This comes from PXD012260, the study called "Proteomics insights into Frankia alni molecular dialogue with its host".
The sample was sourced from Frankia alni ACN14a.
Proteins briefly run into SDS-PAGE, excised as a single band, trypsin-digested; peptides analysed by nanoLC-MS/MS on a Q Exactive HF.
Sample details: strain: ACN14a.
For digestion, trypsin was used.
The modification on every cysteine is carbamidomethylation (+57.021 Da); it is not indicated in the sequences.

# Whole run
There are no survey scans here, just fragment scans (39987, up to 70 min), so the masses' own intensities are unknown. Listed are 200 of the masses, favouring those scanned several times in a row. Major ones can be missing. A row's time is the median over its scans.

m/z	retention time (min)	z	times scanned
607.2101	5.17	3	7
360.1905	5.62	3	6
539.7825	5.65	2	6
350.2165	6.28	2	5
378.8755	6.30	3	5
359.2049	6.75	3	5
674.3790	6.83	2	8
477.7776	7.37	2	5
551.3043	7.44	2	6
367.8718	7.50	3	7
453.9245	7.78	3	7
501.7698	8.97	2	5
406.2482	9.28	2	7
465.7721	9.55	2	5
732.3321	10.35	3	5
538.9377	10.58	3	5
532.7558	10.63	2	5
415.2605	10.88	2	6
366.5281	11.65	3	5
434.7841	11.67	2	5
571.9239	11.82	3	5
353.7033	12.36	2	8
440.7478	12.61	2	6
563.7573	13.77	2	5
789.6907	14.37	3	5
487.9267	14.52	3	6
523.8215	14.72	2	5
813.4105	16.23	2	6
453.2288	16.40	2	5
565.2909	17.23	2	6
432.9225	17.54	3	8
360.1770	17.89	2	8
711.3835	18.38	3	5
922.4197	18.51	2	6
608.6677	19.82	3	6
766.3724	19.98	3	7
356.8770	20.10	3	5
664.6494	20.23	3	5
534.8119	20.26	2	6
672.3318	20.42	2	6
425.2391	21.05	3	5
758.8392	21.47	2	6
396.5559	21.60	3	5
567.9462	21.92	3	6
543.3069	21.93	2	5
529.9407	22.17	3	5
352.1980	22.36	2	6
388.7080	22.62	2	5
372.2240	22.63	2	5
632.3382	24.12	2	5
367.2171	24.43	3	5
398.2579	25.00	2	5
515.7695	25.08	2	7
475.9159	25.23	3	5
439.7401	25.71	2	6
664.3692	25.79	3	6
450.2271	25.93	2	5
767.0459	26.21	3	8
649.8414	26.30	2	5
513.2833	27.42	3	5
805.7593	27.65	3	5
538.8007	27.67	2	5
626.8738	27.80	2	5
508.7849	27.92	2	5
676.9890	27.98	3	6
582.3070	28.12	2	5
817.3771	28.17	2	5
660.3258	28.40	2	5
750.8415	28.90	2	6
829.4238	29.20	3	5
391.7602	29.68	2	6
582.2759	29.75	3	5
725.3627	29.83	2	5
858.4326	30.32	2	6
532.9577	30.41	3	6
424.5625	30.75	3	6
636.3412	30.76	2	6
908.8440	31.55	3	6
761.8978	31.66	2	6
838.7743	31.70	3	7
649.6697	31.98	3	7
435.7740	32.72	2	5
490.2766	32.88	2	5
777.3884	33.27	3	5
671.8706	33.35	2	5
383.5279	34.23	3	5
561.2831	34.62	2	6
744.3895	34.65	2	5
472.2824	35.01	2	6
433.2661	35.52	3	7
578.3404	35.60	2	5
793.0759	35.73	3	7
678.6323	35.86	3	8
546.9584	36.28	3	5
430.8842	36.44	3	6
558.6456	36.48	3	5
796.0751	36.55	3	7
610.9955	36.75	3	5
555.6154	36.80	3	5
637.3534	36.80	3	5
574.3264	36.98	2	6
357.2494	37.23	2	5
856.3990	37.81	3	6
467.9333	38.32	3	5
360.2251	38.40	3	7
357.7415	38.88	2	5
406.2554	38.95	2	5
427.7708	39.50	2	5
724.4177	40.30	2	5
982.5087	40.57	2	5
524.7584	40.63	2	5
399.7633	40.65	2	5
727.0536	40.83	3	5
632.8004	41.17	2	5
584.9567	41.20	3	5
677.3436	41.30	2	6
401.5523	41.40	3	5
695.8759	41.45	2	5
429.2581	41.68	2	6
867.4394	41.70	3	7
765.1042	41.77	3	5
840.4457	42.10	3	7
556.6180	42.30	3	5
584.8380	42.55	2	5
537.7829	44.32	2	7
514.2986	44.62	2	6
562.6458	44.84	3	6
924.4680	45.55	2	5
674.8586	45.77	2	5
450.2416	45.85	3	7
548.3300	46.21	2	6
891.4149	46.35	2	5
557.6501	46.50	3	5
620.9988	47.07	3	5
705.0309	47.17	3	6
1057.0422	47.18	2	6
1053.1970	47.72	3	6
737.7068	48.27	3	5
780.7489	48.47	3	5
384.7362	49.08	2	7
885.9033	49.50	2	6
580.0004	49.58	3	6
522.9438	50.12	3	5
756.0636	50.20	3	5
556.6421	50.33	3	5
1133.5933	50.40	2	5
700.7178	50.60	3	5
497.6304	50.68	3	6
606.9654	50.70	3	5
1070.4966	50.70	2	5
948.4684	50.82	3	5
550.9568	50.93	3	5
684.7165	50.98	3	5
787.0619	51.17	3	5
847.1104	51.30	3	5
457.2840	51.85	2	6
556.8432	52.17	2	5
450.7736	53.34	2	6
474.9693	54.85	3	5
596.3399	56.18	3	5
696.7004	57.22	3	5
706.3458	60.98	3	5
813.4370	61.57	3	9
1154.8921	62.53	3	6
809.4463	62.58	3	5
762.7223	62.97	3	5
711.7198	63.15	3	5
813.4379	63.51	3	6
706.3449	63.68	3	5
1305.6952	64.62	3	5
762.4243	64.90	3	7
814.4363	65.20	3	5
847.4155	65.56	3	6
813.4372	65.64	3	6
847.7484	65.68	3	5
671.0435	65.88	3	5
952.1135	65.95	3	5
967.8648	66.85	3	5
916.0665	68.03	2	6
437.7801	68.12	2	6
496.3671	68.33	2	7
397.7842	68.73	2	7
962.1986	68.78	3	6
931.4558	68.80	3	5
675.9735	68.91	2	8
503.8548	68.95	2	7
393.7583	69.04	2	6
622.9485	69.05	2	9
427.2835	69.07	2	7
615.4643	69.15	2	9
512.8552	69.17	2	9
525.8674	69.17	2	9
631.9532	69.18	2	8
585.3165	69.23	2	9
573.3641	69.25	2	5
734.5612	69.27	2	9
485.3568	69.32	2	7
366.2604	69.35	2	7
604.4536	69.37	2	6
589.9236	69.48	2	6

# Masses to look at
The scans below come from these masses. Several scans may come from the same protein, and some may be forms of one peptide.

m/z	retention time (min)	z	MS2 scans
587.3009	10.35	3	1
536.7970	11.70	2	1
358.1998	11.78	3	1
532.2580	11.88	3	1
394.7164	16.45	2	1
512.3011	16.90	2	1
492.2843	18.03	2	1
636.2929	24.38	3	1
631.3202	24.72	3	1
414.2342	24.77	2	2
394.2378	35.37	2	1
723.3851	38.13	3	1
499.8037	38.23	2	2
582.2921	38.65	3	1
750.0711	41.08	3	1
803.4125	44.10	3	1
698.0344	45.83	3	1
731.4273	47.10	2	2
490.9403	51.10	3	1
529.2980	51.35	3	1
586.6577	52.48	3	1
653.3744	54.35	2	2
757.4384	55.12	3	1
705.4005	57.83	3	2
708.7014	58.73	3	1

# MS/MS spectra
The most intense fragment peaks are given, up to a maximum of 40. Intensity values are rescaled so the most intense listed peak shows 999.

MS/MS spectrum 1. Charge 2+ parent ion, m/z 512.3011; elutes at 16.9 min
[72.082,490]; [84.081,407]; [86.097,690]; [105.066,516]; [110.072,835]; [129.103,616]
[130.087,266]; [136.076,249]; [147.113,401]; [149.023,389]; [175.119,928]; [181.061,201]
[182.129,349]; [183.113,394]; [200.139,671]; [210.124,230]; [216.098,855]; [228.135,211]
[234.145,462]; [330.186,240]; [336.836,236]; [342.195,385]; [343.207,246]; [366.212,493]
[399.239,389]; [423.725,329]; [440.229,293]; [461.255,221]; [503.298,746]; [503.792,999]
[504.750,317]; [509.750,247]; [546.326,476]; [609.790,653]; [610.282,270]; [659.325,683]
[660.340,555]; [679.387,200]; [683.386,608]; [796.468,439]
Identified fragments: 147.113 is y1, 234.145 is y2, 546.326 is y5, 683.386 is y6, 342.195 is y6^2, 796.468 is y7, 228.135 is b2, 129.103 is y1-H2O, 130.087 is y1-NH3, 210.124 is b2-H2O, 461.255 is b4-NH3, 330.186 is b6-H2O^2, 200.139 is a2, 503.298 is parent-H2O^2, 503.792 is parent-NH3^2, 72.082 is immonium V, 84.081 is immonium K-NH3, 86.097 is immonium L/I, 110.072 is immonium H
Best hit: QVLHAQLSK
Estimated probability: 99%

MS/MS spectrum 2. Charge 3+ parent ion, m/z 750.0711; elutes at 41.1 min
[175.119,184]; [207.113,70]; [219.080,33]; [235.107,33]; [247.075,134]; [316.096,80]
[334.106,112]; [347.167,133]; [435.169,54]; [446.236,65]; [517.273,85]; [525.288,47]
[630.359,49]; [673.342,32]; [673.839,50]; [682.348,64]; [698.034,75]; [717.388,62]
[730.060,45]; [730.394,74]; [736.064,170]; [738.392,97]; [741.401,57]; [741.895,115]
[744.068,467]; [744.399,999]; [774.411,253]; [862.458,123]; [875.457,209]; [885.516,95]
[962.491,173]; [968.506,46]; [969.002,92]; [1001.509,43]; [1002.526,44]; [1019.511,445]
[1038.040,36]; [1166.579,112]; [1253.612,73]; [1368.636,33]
Identified fragments: 175.119 is y1, 885.516 is y8, 862.458 is y15^2, 968.506 is y17^2, 698.034 is y18^3, 525.288 is b4, 682.348 is b11^2, 1038.040 is y18-NH3^2, 673.342 is b11-H2O^2, 673.839 is b11-NH3^2, 744.068 is parent-H2O^3, 744.399 is parent-NH3^3, 969.002 is y17^2 isotope
Best hit: RRPDGSYIRFDENAAVLIR
Estimated probability: 60%
Apparently also in the isolation window: MDSFGSTGSLAVGDR/2 at m/z 750.34, with 247.075 is b2, 334.106 is b3, 347.167 is y3, 446.236 is y4, 517.273 is y5, 630.359 is y6, 717.388 is y7, 774.411 is y8, 875.457 is y9, 962.491 is y10, 1019.511 is y11, 1166.579 is y12, 1253.612 is y13, 1368.636 is y14

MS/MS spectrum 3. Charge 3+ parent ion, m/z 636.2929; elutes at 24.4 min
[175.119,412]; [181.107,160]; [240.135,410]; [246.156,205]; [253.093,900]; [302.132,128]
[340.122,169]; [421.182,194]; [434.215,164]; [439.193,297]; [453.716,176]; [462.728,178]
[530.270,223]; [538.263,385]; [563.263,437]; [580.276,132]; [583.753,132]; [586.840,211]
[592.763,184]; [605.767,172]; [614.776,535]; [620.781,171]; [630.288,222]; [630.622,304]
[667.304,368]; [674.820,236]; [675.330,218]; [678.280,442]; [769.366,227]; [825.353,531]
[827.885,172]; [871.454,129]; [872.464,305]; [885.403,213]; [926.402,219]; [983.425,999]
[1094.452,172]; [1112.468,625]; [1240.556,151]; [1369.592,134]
Identified fragments: 175.119 is y1, 434.215 is y3, 563.263 is y4, 678.280 is y5, 825.353 is y6, 926.402 is y7, 983.425 is y8, 1112.468 is y9, 1240.556 is y10, 620.781 is y10^2, 1369.592 is y11, 827.885 is y14^2, 885.403 is y15^2, 253.093 is b2, 340.122 is b3, 439.193 is b4, 538.263 is b5, 667.304 is b6, 462.728 is b8^2, 1094.452 is y9-H2O, 421.182 is b4-H2O, 453.716 is b8-H2O^2, 630.288 is parent-H2O^3, 630.622 is parent-NH3^3, 302.132 is internal-DSV
Best hit: HDSVVEKEGTFDECVR
Estimated probability: 99%

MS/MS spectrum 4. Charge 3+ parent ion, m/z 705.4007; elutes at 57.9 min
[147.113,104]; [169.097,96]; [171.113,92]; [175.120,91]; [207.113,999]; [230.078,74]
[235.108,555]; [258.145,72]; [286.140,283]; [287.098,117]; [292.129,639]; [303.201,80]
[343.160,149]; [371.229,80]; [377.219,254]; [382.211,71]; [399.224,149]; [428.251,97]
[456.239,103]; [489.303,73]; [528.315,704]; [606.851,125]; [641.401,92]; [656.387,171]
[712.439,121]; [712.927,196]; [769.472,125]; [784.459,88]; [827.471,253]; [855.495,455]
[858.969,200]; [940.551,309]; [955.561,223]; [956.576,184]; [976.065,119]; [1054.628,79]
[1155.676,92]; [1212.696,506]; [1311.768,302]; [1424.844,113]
Identified fragments: 147.113 is y1, 303.201 is y3, 528.315 is y6, 641.401 is y7, 712.439 is y8, 827.471 is y9, 955.561 is y10, 1054.628 is y11, 1155.676 is y12, 1212.696 is y13, 606.851 is y13^2, 1311.768 is y14, 656.387 is y14^2, 1424.844 is y15, 712.927 is y15^2, 769.472 is y16^2, 855.495 is y18^2, 940.551 is y20^2, 976.065 is y21^2, 235.108 is b2, 292.129 is b3, 207.113 is a2, 171.113 is internal-GI, 258.145 is internal-VGT, 286.140 is internal-IGD, 343.160 is internal-GIGD, 371.229 is internal-IVGT, 382.211 is internal-PGAGV, 399.224 is internal-IGDI, 428.251 is internal-KDAL
Best hit: YAGIGDIIVGTVKDALPGAGVK
Estimated probability: 99%

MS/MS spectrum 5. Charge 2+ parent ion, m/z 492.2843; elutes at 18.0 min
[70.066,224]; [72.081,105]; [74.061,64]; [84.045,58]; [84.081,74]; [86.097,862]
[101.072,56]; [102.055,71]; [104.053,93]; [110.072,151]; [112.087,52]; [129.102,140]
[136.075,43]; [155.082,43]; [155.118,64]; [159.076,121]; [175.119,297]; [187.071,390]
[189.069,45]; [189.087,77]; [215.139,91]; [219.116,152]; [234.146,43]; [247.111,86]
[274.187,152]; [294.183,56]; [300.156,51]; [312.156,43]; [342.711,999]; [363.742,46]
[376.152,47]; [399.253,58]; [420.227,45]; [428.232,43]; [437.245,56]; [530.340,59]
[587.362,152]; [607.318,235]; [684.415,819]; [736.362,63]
Identified fragments: 175.119 is y1, 530.340 is y5, 587.362 is y6, 294.183 is y6^2, 684.415 is y7, 342.711 is y7^2, 399.253 is y8^2, 187.071 is b2, 300.156 is b3, 159.076 is a2, 155.082 is internal-PG, 70.066 is immonium P, 72.081 is immonium V, 84.081 is immonium K-NH3, 86.097 is immonium L/I, 112.087 is immonium R-NH3
Best hit: DALPGAGVKR
Estimated probability: 99%

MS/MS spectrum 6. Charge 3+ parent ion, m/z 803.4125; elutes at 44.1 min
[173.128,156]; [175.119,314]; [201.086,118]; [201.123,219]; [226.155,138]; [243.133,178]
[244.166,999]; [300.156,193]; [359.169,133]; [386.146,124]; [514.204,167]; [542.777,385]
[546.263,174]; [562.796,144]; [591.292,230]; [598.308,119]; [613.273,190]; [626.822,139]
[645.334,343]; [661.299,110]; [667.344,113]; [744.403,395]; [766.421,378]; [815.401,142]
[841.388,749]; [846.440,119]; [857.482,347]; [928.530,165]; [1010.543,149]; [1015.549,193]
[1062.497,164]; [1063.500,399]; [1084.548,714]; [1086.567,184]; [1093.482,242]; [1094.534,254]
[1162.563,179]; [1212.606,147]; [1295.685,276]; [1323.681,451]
Identified fragments: 244.166 is y2, 1084.548 is y9, 542.777 is y9^2, 1212.606 is y11, 766.421 is b8, 1010.543 is b10, 562.796 is b11^2, 626.822 is b13^2, 1323.681 is b14, 226.155 is y2-H2O, 846.440 is b9-NH3, 1295.685 is a14, 359.169 is internal-PFN, 514.204 is internal-PCQQ, 613.273 is internal-PCQQV
Best hit: VGGADRPLPFNAGAPCQQVLDPK with an M+1 precursor
Estimated probability: 90%

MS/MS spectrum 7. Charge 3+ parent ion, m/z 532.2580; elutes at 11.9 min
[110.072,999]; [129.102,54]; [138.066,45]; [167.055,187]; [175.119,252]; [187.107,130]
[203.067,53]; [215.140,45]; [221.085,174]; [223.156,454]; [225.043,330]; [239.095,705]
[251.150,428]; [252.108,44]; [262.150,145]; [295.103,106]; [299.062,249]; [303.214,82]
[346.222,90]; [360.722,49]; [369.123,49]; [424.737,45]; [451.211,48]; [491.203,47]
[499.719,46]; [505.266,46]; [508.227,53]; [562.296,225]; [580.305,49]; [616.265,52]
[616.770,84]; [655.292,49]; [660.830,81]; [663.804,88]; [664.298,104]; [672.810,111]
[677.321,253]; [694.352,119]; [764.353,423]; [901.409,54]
Identified fragments: 175.119 is y1, 562.296 is y5, 677.321 is y6, 764.353 is y7, 901.409 is y8, 451.211 is y8^2, 508.227 is y9^2, 616.265 is y11^2, 672.810 is y12^2, 251.150 is b2, 580.305 is b5, 694.352 is b6, 499.719 is y9-NH3^2, 663.804 is y12-H2O^2, 664.298 is y12-NH3^2, 346.222 is b3-H2O, 223.156 is a2, 203.067 is internal-SD, 215.140 is internal-LT, 252.108 is internal-NH, 110.072 is immonium H
Best hit: HLLTDNHSDSATQR
Estimated probability: 99%

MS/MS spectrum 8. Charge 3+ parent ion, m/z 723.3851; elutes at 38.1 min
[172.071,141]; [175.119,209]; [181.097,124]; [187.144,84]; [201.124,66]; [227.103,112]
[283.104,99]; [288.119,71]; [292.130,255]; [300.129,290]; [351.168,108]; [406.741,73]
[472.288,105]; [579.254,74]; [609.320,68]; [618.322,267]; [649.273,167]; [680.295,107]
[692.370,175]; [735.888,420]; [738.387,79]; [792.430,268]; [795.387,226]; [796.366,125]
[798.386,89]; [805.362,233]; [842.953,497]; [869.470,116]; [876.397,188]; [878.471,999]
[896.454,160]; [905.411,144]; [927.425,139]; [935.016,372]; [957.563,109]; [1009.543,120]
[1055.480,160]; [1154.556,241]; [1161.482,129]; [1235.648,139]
Identified fragments: 175.119 is y1, 472.288 is y4, 692.370 is y12^2, 735.888 is y13^2, 792.430 is y14^2, 842.953 is y15^2, 878.471 is y16^2, 935.016 is y17^2, 172.071 is b2, 300.129 is b3, 869.470 is y16-H2O^2, 283.104 is b3-NH3, 201.124 is internal-LS
Best hit: GNQIATLSGEQNREVVPLSR
Estimated probability: 90%
Apparently also in the isolation window: YQVQEMVYTER/2 at m/z 723.34, with 292.130 is b2, 798.386 is y6, 927.425 is y7, 1055.480 is y8, 1154.556 is y9

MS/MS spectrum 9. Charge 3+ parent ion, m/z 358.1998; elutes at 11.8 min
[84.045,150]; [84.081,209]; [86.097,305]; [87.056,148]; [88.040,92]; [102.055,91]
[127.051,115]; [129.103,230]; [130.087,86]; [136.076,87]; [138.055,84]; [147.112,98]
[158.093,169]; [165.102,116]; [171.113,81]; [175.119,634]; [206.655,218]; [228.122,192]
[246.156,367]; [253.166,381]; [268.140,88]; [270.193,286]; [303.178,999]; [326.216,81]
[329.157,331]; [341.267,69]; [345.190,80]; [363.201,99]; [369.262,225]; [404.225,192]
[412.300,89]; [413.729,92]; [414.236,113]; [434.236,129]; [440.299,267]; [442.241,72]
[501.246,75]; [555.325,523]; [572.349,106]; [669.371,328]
Identified fragments: 175.119 is y1, 246.156 is y2, 303.178 is y3, 404.225 is y4, 270.193 is b2, 369.262 is b3, 440.299 is b4, 555.325 is b5, 669.371 is b6, 158.093 is y1-NH3, 501.246 is y5-NH3, 253.166 is b2-NH3, 341.267 is a3, 171.113 is internal-VA, 442.241 is internal-RVAD, 86.097 is immonium L/I, 87.056 is immonium N, 88.040 is immonium D
Best hit: LRVADNTGAR
Estimated probability: 99%

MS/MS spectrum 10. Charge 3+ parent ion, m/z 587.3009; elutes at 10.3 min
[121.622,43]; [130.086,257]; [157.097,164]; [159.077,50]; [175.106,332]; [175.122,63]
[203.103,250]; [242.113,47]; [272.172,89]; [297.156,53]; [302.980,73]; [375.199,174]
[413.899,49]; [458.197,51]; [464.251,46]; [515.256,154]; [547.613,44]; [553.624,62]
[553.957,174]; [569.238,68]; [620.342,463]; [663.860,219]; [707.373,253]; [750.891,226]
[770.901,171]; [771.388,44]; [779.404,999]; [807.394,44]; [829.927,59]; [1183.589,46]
Identified fragments: 375.199 is y3, 464.251 is y8^2, 620.342 is y11^2, 663.860 is y12^2, 707.373 is y13^2, 750.891 is y14^2, 779.404 is y15^2, 829.927 is y16^2, 553.624 is y16^3, 203.103 is b2, 242.113 is b3-H2O, 175.106 is a2, 159.077 is internal-TG
Best hit: TTGSSSPSKPLRADAER
Estimated probability: 99%

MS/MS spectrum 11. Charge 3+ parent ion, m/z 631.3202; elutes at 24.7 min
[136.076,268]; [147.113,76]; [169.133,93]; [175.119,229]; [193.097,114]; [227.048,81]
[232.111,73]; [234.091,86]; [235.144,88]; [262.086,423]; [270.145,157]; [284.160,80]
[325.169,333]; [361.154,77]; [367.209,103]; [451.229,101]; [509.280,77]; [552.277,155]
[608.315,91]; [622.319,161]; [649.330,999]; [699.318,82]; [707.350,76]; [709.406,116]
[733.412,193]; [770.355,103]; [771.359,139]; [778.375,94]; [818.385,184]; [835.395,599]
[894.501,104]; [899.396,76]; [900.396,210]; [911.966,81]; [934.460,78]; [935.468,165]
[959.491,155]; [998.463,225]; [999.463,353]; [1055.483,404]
Identified fragments: 175.119 is y1, 451.229 is y3, 552.277 is y4, 649.330 is y5, 325.169 is y5^2, 778.375 is y6, 835.395 is y7, 998.463 is y8, 1055.483 is y9, 818.385 is y15^2, 894.501 is b9, 622.319 is b12^2, 136.076 is immonium Y
Best hit: KKPPEGTVGYGEPTFER
Estimated probability: 99%
Apparently also in the isolation window: TCVEAFM(ox)NSGK/2 at m/z 630.28, with 147.113 is y1, 262.086 is b2, 361.154 is b3, 699.318 is y6, 770.355 is y7, 899.396 is y8

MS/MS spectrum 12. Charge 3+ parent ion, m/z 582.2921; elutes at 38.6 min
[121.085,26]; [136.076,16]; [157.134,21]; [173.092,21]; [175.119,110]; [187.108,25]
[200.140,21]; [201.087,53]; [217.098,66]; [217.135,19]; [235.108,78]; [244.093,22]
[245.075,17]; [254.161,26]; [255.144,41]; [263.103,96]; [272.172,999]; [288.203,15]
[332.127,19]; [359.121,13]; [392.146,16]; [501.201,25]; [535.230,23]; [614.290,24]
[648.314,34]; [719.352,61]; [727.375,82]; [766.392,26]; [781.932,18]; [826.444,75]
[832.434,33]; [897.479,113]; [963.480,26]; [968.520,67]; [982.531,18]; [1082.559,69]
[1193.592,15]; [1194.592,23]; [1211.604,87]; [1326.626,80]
Identified fragments: 175.119 is y1, 272.172 is y2, 263.103 is b2, 392.146 is b3, 254.161 is y2-H2O, 255.144 is y2-NH3, 235.108 is a2, 244.093 is internal-EN, 245.075 is internal-DE, 359.121 is internal-DEN
Best hit: FDENAAVLIRDGGDPR
Estimated probability: 90%
Apparently also in the isolation window: AEMLAICAER/2 at m/z 582.28, with 201.087 is b2, 332.127 is b3, 535.230 is y4, 648.314 is y5, 719.352 is y6, 832.434 is y7, 963.480 is y8

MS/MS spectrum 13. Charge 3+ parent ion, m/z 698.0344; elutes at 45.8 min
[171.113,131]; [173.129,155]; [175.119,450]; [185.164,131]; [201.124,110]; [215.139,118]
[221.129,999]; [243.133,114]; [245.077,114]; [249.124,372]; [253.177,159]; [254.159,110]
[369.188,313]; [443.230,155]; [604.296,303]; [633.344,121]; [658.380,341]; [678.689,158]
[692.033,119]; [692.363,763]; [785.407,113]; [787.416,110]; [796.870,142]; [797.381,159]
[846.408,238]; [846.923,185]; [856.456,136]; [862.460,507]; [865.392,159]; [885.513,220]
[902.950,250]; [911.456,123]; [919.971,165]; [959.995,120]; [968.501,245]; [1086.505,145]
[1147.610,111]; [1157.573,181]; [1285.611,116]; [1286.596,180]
Identified fragments: 175.119 is y1, 885.513 is y8, 1147.610 is y10, 862.460 is y15^2, 919.971 is y16^2, 968.501 is y17^2, 254.159 is b2, 369.188 is b3, 604.296 is b10^2, 796.870 is b14^2, 846.408 is b15^2, 902.950 is b16^2, 911.456 is y16-NH3^2, 959.995 is y17-NH3^2, 692.033 is parent-H2O^3, 692.363 is parent-NH3^3, 171.113 is internal-AV, 245.077 is internal-DE
Best hit: RPDGSYIRFDENAAVLIR
Estimated probability: 99%

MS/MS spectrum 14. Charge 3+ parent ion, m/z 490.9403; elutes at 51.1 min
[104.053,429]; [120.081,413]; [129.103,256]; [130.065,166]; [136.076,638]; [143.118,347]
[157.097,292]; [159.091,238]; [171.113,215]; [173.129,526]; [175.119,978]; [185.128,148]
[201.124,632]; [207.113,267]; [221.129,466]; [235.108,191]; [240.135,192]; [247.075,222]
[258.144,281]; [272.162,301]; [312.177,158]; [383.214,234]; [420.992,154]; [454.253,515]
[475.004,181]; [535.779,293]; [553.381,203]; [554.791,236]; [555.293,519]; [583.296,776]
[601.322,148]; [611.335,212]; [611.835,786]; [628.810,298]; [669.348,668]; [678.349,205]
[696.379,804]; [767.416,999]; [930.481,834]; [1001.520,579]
Identified fragments: 175.119 is y1, 312.177 is y2, 383.214 is y3, 454.253 is y4, 583.296 is y5, 696.379 is y6, 767.416 is y7, 930.481 is y8, 1001.520 is y9, 601.322 is y11^2, 171.113 is b2, 143.118 is a2, 129.103 is internal-GV-CO, 157.097 is internal-GV, 173.129 is internal-SL-CO, 185.128 is internal-LA, 201.124 is internal-SL, 207.113 is internal-AY-CO, 235.108 is internal-AY, 272.162 is internal-SLA, 136.076 is immonium Y
Best hit: IGVSLAYALEAAHR
Estimated probability: 85%

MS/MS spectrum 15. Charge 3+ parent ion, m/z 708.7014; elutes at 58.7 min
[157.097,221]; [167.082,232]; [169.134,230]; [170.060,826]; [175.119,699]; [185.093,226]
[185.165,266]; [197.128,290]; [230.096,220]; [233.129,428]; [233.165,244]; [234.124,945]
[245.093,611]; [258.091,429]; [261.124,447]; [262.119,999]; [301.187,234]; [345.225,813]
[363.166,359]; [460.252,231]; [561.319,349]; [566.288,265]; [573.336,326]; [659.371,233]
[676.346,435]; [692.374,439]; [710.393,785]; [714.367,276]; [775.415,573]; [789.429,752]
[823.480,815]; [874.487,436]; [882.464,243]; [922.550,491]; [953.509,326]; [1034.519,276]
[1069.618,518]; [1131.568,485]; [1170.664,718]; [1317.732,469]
Identified fragments: 175.119 is y1, 345.225 is y3, 460.252 is y4, 573.336 is y5, 710.393 is y6, 823.480 is y7, 922.550 is y8, 1069.618 is y9, 1170.664 is y10, 1317.732 is y11, 659.371 is y11^2, 789.429 is y13^2, 262.119 is b2, 363.166 is b3, 245.093 is b2-NH3, 234.124 is a2, 157.097 is internal-PS-CO, 167.082 is internal-PS-H2O, 185.093 is internal-PS, 233.129 is internal-PY-CO, 261.124 is internal-PY
Best hit: NFTPSPYFTFVLHIDGLR
Estimated probability: 99%
Apparently also in the isolation window: VIMQDFTGVPCVVDLAAMR/3 at m/z 708.02, with 561.319 is y5, 676.346 is y6, 775.415 is y7, 874.487 is y8, 1034.519 is y9, 1131.568 is y10

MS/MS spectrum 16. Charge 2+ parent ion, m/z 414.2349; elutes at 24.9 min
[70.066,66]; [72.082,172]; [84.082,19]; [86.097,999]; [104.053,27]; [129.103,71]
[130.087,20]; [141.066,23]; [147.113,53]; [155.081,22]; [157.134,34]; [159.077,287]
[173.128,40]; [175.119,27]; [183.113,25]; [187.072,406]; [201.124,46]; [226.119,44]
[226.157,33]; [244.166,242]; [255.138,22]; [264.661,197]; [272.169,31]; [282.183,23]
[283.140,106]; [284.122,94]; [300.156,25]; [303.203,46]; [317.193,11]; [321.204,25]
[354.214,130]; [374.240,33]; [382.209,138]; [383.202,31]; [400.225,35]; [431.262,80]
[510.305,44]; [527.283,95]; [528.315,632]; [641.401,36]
Relative to scan 5, this peptide measures about 156.10 Da lighter. Recurring here: scan 5's b2 and b3. Moved by the same mass, divided by the ion's charge: scan 5's y5 to 374.240 (y4 here), y6 to 431.262 (y5 here), y7 to 528.315 (y6 here), y7^2 to 264.661 (y6^2 here), y8^2 to 321.204 (y7^2 here).
Identified fragments: 147.113 is y1, 303.203 is y3, 374.240 is y4, 431.262 is y5, 528.315 is y6, 264.661 is y6^2, 641.401 is y7, 321.204 is y7^2, 187.072 is b2, 300.156 is b3, 129.103 is y1-H2O, 130.087 is y1-NH3, 159.077 is a2, 155.081 is internal-PG, 226.119 is internal-PGA, 282.183 is internal-ALP, 283.140 is internal-PGAG, 382.209 is internal-PGAGV, 70.066 is immonium P, 72.082 is immonium V, 84.082 is immonium K-NH3, 86.097 is immonium L/I
Best hit: DALPGAGVK
Estimated probability: 99%

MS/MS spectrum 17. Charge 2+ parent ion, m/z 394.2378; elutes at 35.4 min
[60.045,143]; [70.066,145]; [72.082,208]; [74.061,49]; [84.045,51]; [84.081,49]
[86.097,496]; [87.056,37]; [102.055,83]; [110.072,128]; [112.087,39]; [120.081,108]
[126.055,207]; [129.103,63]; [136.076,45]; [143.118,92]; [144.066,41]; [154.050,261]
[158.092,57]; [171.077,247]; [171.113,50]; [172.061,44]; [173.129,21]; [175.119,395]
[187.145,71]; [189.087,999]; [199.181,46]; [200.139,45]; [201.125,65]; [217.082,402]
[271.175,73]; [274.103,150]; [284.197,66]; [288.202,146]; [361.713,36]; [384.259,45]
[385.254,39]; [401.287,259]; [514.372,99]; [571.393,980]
Identified fragments: 175.119 is y1, 288.202 is y2, 401.287 is y3, 514.372 is y4, 571.393 is y5, 217.082 is b2, 274.103 is b3, 158.092 is y1-NH3, 271.175 is y2-NH3, 384.259 is y3-NH3, 60.045 is a1, 189.087 is a2, 143.118 is internal-GL-CO, 171.113 is internal-GL, 284.197 is internal-GLL, 84.045 is immonium E-H2O, 86.097 is immonium L/I, 102.055 is immonium E, 112.087 is immonium R-NH3
Best hit: SEGLLLR
Estimated probability: 99%

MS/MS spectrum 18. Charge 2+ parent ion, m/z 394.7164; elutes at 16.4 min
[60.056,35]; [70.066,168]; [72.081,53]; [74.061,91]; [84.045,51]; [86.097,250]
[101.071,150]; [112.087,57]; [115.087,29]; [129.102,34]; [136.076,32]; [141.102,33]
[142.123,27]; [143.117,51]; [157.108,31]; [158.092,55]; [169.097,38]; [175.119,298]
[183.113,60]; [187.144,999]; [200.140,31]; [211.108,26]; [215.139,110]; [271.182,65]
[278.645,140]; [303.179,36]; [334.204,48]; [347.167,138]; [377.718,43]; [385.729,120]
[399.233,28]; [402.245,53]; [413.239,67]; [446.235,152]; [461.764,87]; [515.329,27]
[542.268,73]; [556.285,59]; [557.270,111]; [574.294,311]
Identified fragments: 175.119 is y1, 347.167 is y3, 446.235 is y4, 574.294 is y5, 215.139 is b2, 157.108 is y1-H2O, 158.092 is y1-NH3, 556.285 is y5-H2O, 557.270 is y5-NH3, 278.645 is y5-H2O^2, 74.061 is a1, 187.144 is a2, 72.081 is immonium V, 84.045 is immonium Q-NH3, 86.097 is immonium L/I, 101.071 is immonium Q, 112.087 is immonium R-NH3
Best hit: TIQVGDR
Estimated probability: 99%

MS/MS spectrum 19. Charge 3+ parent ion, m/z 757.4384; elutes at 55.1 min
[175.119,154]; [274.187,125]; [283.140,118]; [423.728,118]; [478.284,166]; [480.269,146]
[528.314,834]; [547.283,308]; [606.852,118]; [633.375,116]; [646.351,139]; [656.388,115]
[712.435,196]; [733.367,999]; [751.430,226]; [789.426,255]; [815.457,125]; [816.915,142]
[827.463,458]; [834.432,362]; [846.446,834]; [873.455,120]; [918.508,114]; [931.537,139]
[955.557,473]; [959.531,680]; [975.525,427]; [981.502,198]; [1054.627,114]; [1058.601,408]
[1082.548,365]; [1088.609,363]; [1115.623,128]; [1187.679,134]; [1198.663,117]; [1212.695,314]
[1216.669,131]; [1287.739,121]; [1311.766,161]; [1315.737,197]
Compared with scan 4, this peptide measures about 156.11 Da heavier. Recurring here: scan 4's y8, y9, y10, y11, y13, y13^2, y14 and y14^2.
Identified fragments: 528.314 is y6, 712.435 is y8, 827.463 is y9, 955.557 is y10, 478.284 is y10^2, 1054.627 is y11, 1212.695 is y13, 606.852 is y13^2, 1311.766 is y14, 656.388 is y14^2, 733.367 is b7, 846.446 is b8, 423.728 is b8^2, 959.531 is b9, 480.269 is b9^2, 1058.601 is b10, 1115.623 is b11, 1216.669 is b12, 1315.737 is b13, 815.457 is b16^2, 931.537 is y20-H2O^2, 1198.663 is b12-H2O, 1287.739 is a13, 751.430 is parent-H2O^3, 283.140 is internal-PGAG
Best hit: RYAGIGDIIVGTVKDALPGAGVK
Estimated probability: 90%
Apparently also in the isolation window: RLTYVLGDGLVTFTSVGSEVR/3 at m/z 757.08, with 175.119 is y1, 274.187 is y2, 547.283 is y5, 633.375 is b5, 646.351 is y6, 834.432 is y8, 918.508 is b8, 975.525 is b9, 981.502 is y9, 1082.548 is y10, 1088.609 is b10, 1187.679 is b11

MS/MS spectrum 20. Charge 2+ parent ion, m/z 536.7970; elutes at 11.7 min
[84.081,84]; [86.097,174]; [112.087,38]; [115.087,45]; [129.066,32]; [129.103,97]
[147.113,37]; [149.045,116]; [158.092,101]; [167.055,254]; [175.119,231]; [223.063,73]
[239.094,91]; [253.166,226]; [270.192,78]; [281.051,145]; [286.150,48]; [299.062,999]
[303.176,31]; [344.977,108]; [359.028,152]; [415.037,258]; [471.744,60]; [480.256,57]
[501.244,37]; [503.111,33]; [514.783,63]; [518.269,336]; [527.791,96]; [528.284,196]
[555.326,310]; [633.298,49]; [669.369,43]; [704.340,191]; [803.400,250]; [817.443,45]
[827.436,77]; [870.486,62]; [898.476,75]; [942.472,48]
Same neutral mass as scan 9, at another charge and at about the same time. Recurring here: scan 9's b2, b5, b6, y1 and y3.
Identified fragments: 175.119 is y1, 303.176 is y3, 518.269 is y5, 633.298 is y6, 704.340 is y7, 803.400 is y8, 480.256 is y9^2, 270.192 is b2, 555.326 is b5, 669.369 is b6, 827.436 is b8, 898.476 is b9, 158.092 is y1-NH3, 286.150 is y3-NH3, 501.244 is y5-NH3, 942.472 is y9-NH3, 471.744 is y9-NH3^2, 253.166 is b2-NH3, 870.486 is a9, 527.791 is parent-H2O^2, 528.284 is parent-NH3^2, 129.066 is internal-GA, 86.097 is immonium L/I, 112.087 is immonium R-NH3
Best hit: LRVADNTGAR
Estimated probability: 99%

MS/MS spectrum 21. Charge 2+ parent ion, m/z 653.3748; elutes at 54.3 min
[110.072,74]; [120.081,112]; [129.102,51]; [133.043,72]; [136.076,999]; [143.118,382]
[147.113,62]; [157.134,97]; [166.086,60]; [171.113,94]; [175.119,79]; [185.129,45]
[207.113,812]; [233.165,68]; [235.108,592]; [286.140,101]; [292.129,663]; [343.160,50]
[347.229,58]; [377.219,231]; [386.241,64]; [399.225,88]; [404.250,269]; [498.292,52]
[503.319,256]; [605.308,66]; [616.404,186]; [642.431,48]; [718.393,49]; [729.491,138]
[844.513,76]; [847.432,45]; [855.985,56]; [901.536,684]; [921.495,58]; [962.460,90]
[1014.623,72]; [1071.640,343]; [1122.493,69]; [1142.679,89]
Compared with scan 4, this peptide measures about 808.45 Da lighter. The peaks in common include scan 4's b2, b3 and y1. Shifted by that mass: that scan's y12 to 347.229 (y3 here), y13 to 404.250 (y4 here), y14 to 503.319 (y5 here), y15 to 616.404 (y6 here).
Identified fragments: 147.113 is y1, 347.229 is y3, 404.250 is y4, 503.319 is y5, 616.404 is y6, 729.491 is y7, 844.513 is y8, 901.536 is y9, 1014.623 is y10, 1071.640 is y11, 1142.679 is y12, 235.108 is b2, 292.129 is b3, 129.102 is y1-H2O, 386.241 is y4-H2O, 207.113 is a2, 143.118 is internal-GI-CO, 171.113 is internal-GI, 286.140 is internal-IGD, 343.160 is internal-GIGD, 399.225 is internal-IGDI, 136.076 is immonium Y
Best hit: YAGIGDIIVGTVK
Estimated probability: 99%

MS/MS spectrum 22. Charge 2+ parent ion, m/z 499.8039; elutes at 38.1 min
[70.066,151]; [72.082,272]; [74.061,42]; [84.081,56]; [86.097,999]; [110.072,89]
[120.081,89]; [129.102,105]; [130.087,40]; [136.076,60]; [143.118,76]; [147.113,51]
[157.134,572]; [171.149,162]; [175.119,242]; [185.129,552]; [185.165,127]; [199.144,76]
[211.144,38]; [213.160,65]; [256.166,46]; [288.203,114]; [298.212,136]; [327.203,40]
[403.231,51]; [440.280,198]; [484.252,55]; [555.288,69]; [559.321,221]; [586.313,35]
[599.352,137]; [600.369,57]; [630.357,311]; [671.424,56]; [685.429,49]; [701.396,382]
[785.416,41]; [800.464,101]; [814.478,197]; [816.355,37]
Identified fragments: 175.119 is y1, 403.231 is y3, 559.321 is y5, 630.357 is y6, 701.396 is y7, 814.478 is y8, 185.129 is b2, 298.212 is b3, 157.134 is a2, 171.149 is internal-VV-CO, 199.144 is internal-VV, 256.166 is internal-LAA, 327.203 is internal-AGVV, 72.082 is immonium V, 86.097 is immonium L/I
Best hit: ALLAAGVVER
Estimated probability: 99%

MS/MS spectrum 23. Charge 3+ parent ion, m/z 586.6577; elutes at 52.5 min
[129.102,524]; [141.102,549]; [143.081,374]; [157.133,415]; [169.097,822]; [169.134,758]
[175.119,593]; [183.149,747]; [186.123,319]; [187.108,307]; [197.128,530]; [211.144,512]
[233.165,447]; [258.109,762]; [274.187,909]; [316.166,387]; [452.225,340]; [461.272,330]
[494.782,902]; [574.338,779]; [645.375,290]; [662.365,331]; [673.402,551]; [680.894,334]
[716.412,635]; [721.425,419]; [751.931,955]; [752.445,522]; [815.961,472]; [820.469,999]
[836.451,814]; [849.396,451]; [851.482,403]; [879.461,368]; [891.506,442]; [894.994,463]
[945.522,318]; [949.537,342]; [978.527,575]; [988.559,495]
Identified fragments: 461.272 is y4, 721.425 is y6, 836.451 is y7, 949.537 is y8, 452.225 is b4, 662.365 is b6, 129.102 is y1-H2O
Best hit: LNHSPIFLDFLEGKK
Estimated probability: 90%

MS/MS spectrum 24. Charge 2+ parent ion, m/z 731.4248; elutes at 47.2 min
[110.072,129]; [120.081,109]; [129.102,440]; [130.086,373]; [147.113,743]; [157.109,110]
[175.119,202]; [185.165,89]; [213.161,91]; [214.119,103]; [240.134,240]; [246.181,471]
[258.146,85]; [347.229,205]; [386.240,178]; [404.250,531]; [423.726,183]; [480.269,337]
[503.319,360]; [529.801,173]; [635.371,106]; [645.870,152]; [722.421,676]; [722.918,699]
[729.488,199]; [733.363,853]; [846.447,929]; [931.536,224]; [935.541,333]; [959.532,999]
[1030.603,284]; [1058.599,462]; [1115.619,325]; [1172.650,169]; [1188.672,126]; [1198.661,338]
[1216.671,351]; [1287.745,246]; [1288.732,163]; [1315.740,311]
Compared with scan 21, this peptide measures about 156.10 Da heavier. The peaks in common include that scan's y1, y3, y4, y5 and y7.
Identified fragments: 147.113 is y1, 246.181 is y2, 347.229 is y3, 404.250 is y4, 503.319 is y5, 729.488 is y7, 733.363 is b7, 846.447 is b8, 423.726 is b8^2, 959.532 is b9, 480.269 is b9^2, 1058.599 is b10, 529.801 is b10^2, 1115.619 is b11, 1216.671 is b12, 1315.740 is b13, 129.102 is y1-H2O, 130.086 is y1-NH3, 386.240 is y4-H2O, 1198.661 is b12-H2O, 931.536 is a9, 1030.603 is a10, 1188.672 is a12, 1287.745 is a13, 722.421 is parent-H2O^2, 722.918 is parent-NH3^2, 185.165 is internal-IV-CO, 213.161 is internal-IV, 240.134 is internal-VGT-H2O, 258.146 is internal-VGT
Best hit: RYAGIGDIIVGTVK
Estimated probability: 99%

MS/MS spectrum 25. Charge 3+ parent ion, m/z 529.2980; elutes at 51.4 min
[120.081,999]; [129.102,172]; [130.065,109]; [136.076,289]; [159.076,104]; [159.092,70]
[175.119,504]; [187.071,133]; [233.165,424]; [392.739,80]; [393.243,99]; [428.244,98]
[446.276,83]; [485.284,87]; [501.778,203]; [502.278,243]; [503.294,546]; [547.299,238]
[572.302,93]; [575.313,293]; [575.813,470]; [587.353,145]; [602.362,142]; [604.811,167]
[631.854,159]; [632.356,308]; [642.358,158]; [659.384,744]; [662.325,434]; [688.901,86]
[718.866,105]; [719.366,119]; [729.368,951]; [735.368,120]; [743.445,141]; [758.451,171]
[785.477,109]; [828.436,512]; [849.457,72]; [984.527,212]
Identified fragments: 175.119 is y1, 446.276 is y4, 503.294 is y5, 602.362 is y6, 659.384 is y7, 758.451 is y8, 729.368 is b6, 828.436 is b7, 984.527 is b9, 485.284 is y5-H2O, 642.358 is y7-NH3, 159.076 is internal-GT, 187.071 is internal-AD, 159.092 is immonium W
Best hit: RLSWADVVGVGTAVR
Estimated probability: 99%

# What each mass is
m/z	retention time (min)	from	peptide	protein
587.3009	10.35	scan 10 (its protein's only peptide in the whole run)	TTGSSSPSKPLRADAER	TetR family transcriptional regulatory (Q0RJL6) (rests on one peptide)
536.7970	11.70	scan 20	LRVADNTGAR	rplN
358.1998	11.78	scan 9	LRVADNTGAR	rplN
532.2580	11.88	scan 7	HLLTDNHSDSATQR	ATP-dependent helicase (Q0RJ87)
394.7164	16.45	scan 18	TIQVGDR	10 kDa chaperonin (Q0RQI0)
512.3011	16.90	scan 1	QVLHAQLSK	ATP-dependent helicase (Q0RJ87)
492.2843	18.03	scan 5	DALPGAGVKR	rplN
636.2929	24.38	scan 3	HDSVVEKEGTFDECVR	Radical SAM core domain-containing protein (Q0RQT0)
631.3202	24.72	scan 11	KKPPEGTVGYGEPTFER	ATP-dependent helicase (Q0RJ87)
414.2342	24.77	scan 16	DALPGAGVK	rplN
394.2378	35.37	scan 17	SEGLLLR	ATP-dependent helicase (Q0RJ87)
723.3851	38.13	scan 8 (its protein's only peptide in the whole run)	GNQIATLSGEQNREVVPLSR	PASTA domain-containing protein (Q0RBL5) (rests on one peptide)
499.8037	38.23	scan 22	ALLAAGVVER	ATP-dependent helicase (Q0RJ87)
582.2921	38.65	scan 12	FDENAAVLIRDGGDPR	rplN
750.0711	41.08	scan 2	RRPDGSYIRFDENAAVLIR (uncertain)	rplN, if the peptide is right
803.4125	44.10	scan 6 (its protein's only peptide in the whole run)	VGGADRPLPFNAGAPCQQVLDPK with an M+1 precursor	PASTA domain-containing protein (Q0RBL5) (rests on one peptide)
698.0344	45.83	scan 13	RPDGSYIRFDENAAVLIR	rplN
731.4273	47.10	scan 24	RYAGIGDIIVGTVK	rplN
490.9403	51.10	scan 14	IGVSLAYALEAAHR	non-specific serine/threonine protein kinase (Q0RKM1)
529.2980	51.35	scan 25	RLSWADVVGVGTAVR	10 kDa chaperonin (Q0RQI0)
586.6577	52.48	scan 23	LNHSPIFLDFLEGKK	Radical SAM core domain-containing protein (Q0RQT0)
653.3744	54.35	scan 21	YAGIGDIIVGTVK	rplN
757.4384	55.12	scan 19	RYAGIGDIIVGTVKDALPGAGVK	rplN
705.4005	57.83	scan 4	YAGIGDIIVGTVKDALPGAGVK	rplN
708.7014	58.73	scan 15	NFTPSPYFTFVLHIDGLR	Radical SAM core domain-containing protein (Q0RQT0)

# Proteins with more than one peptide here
- Scans 1, 7, 11, 17 and 22: 5 peptides of ATP-dependent helicase (FRAAL3782, Q0RJ87). These scans cover residues 415-431, 467-480, 492-501, 563-571 and 654-660 of its 878 residues.
- Scans 3, 15 and 23: 3 peptides of Radical SAM core domain-containing protein (FRAAL1435, Q0RQT0). These scans cover residues 118-135, 138-153 and 237-251 of its 334 residues.
- Scans 4, 5, 9, 12, 13, 16, 19, 20, 21 and 24: 9 peptides of Large ribosomal subunit protein uL14 (rplN, Q0RRR1). These scans cover residues 8-17, 31-54 and 71-94 of its 122 residues. Scan 2 may belong here too.
- Scans 6 and 8: 2 peptides of PASTA domain-containing protein (FRAAL6546, Q0RBL5). These scans cover residues 159-178 and 653-675 of its 912 residues.
- Scans 18 and 25: 2 peptides of 10 kDa chaperonin (FRAAL1538, Q0RQI0). These scans cover residues 66-87 of its 130 residues.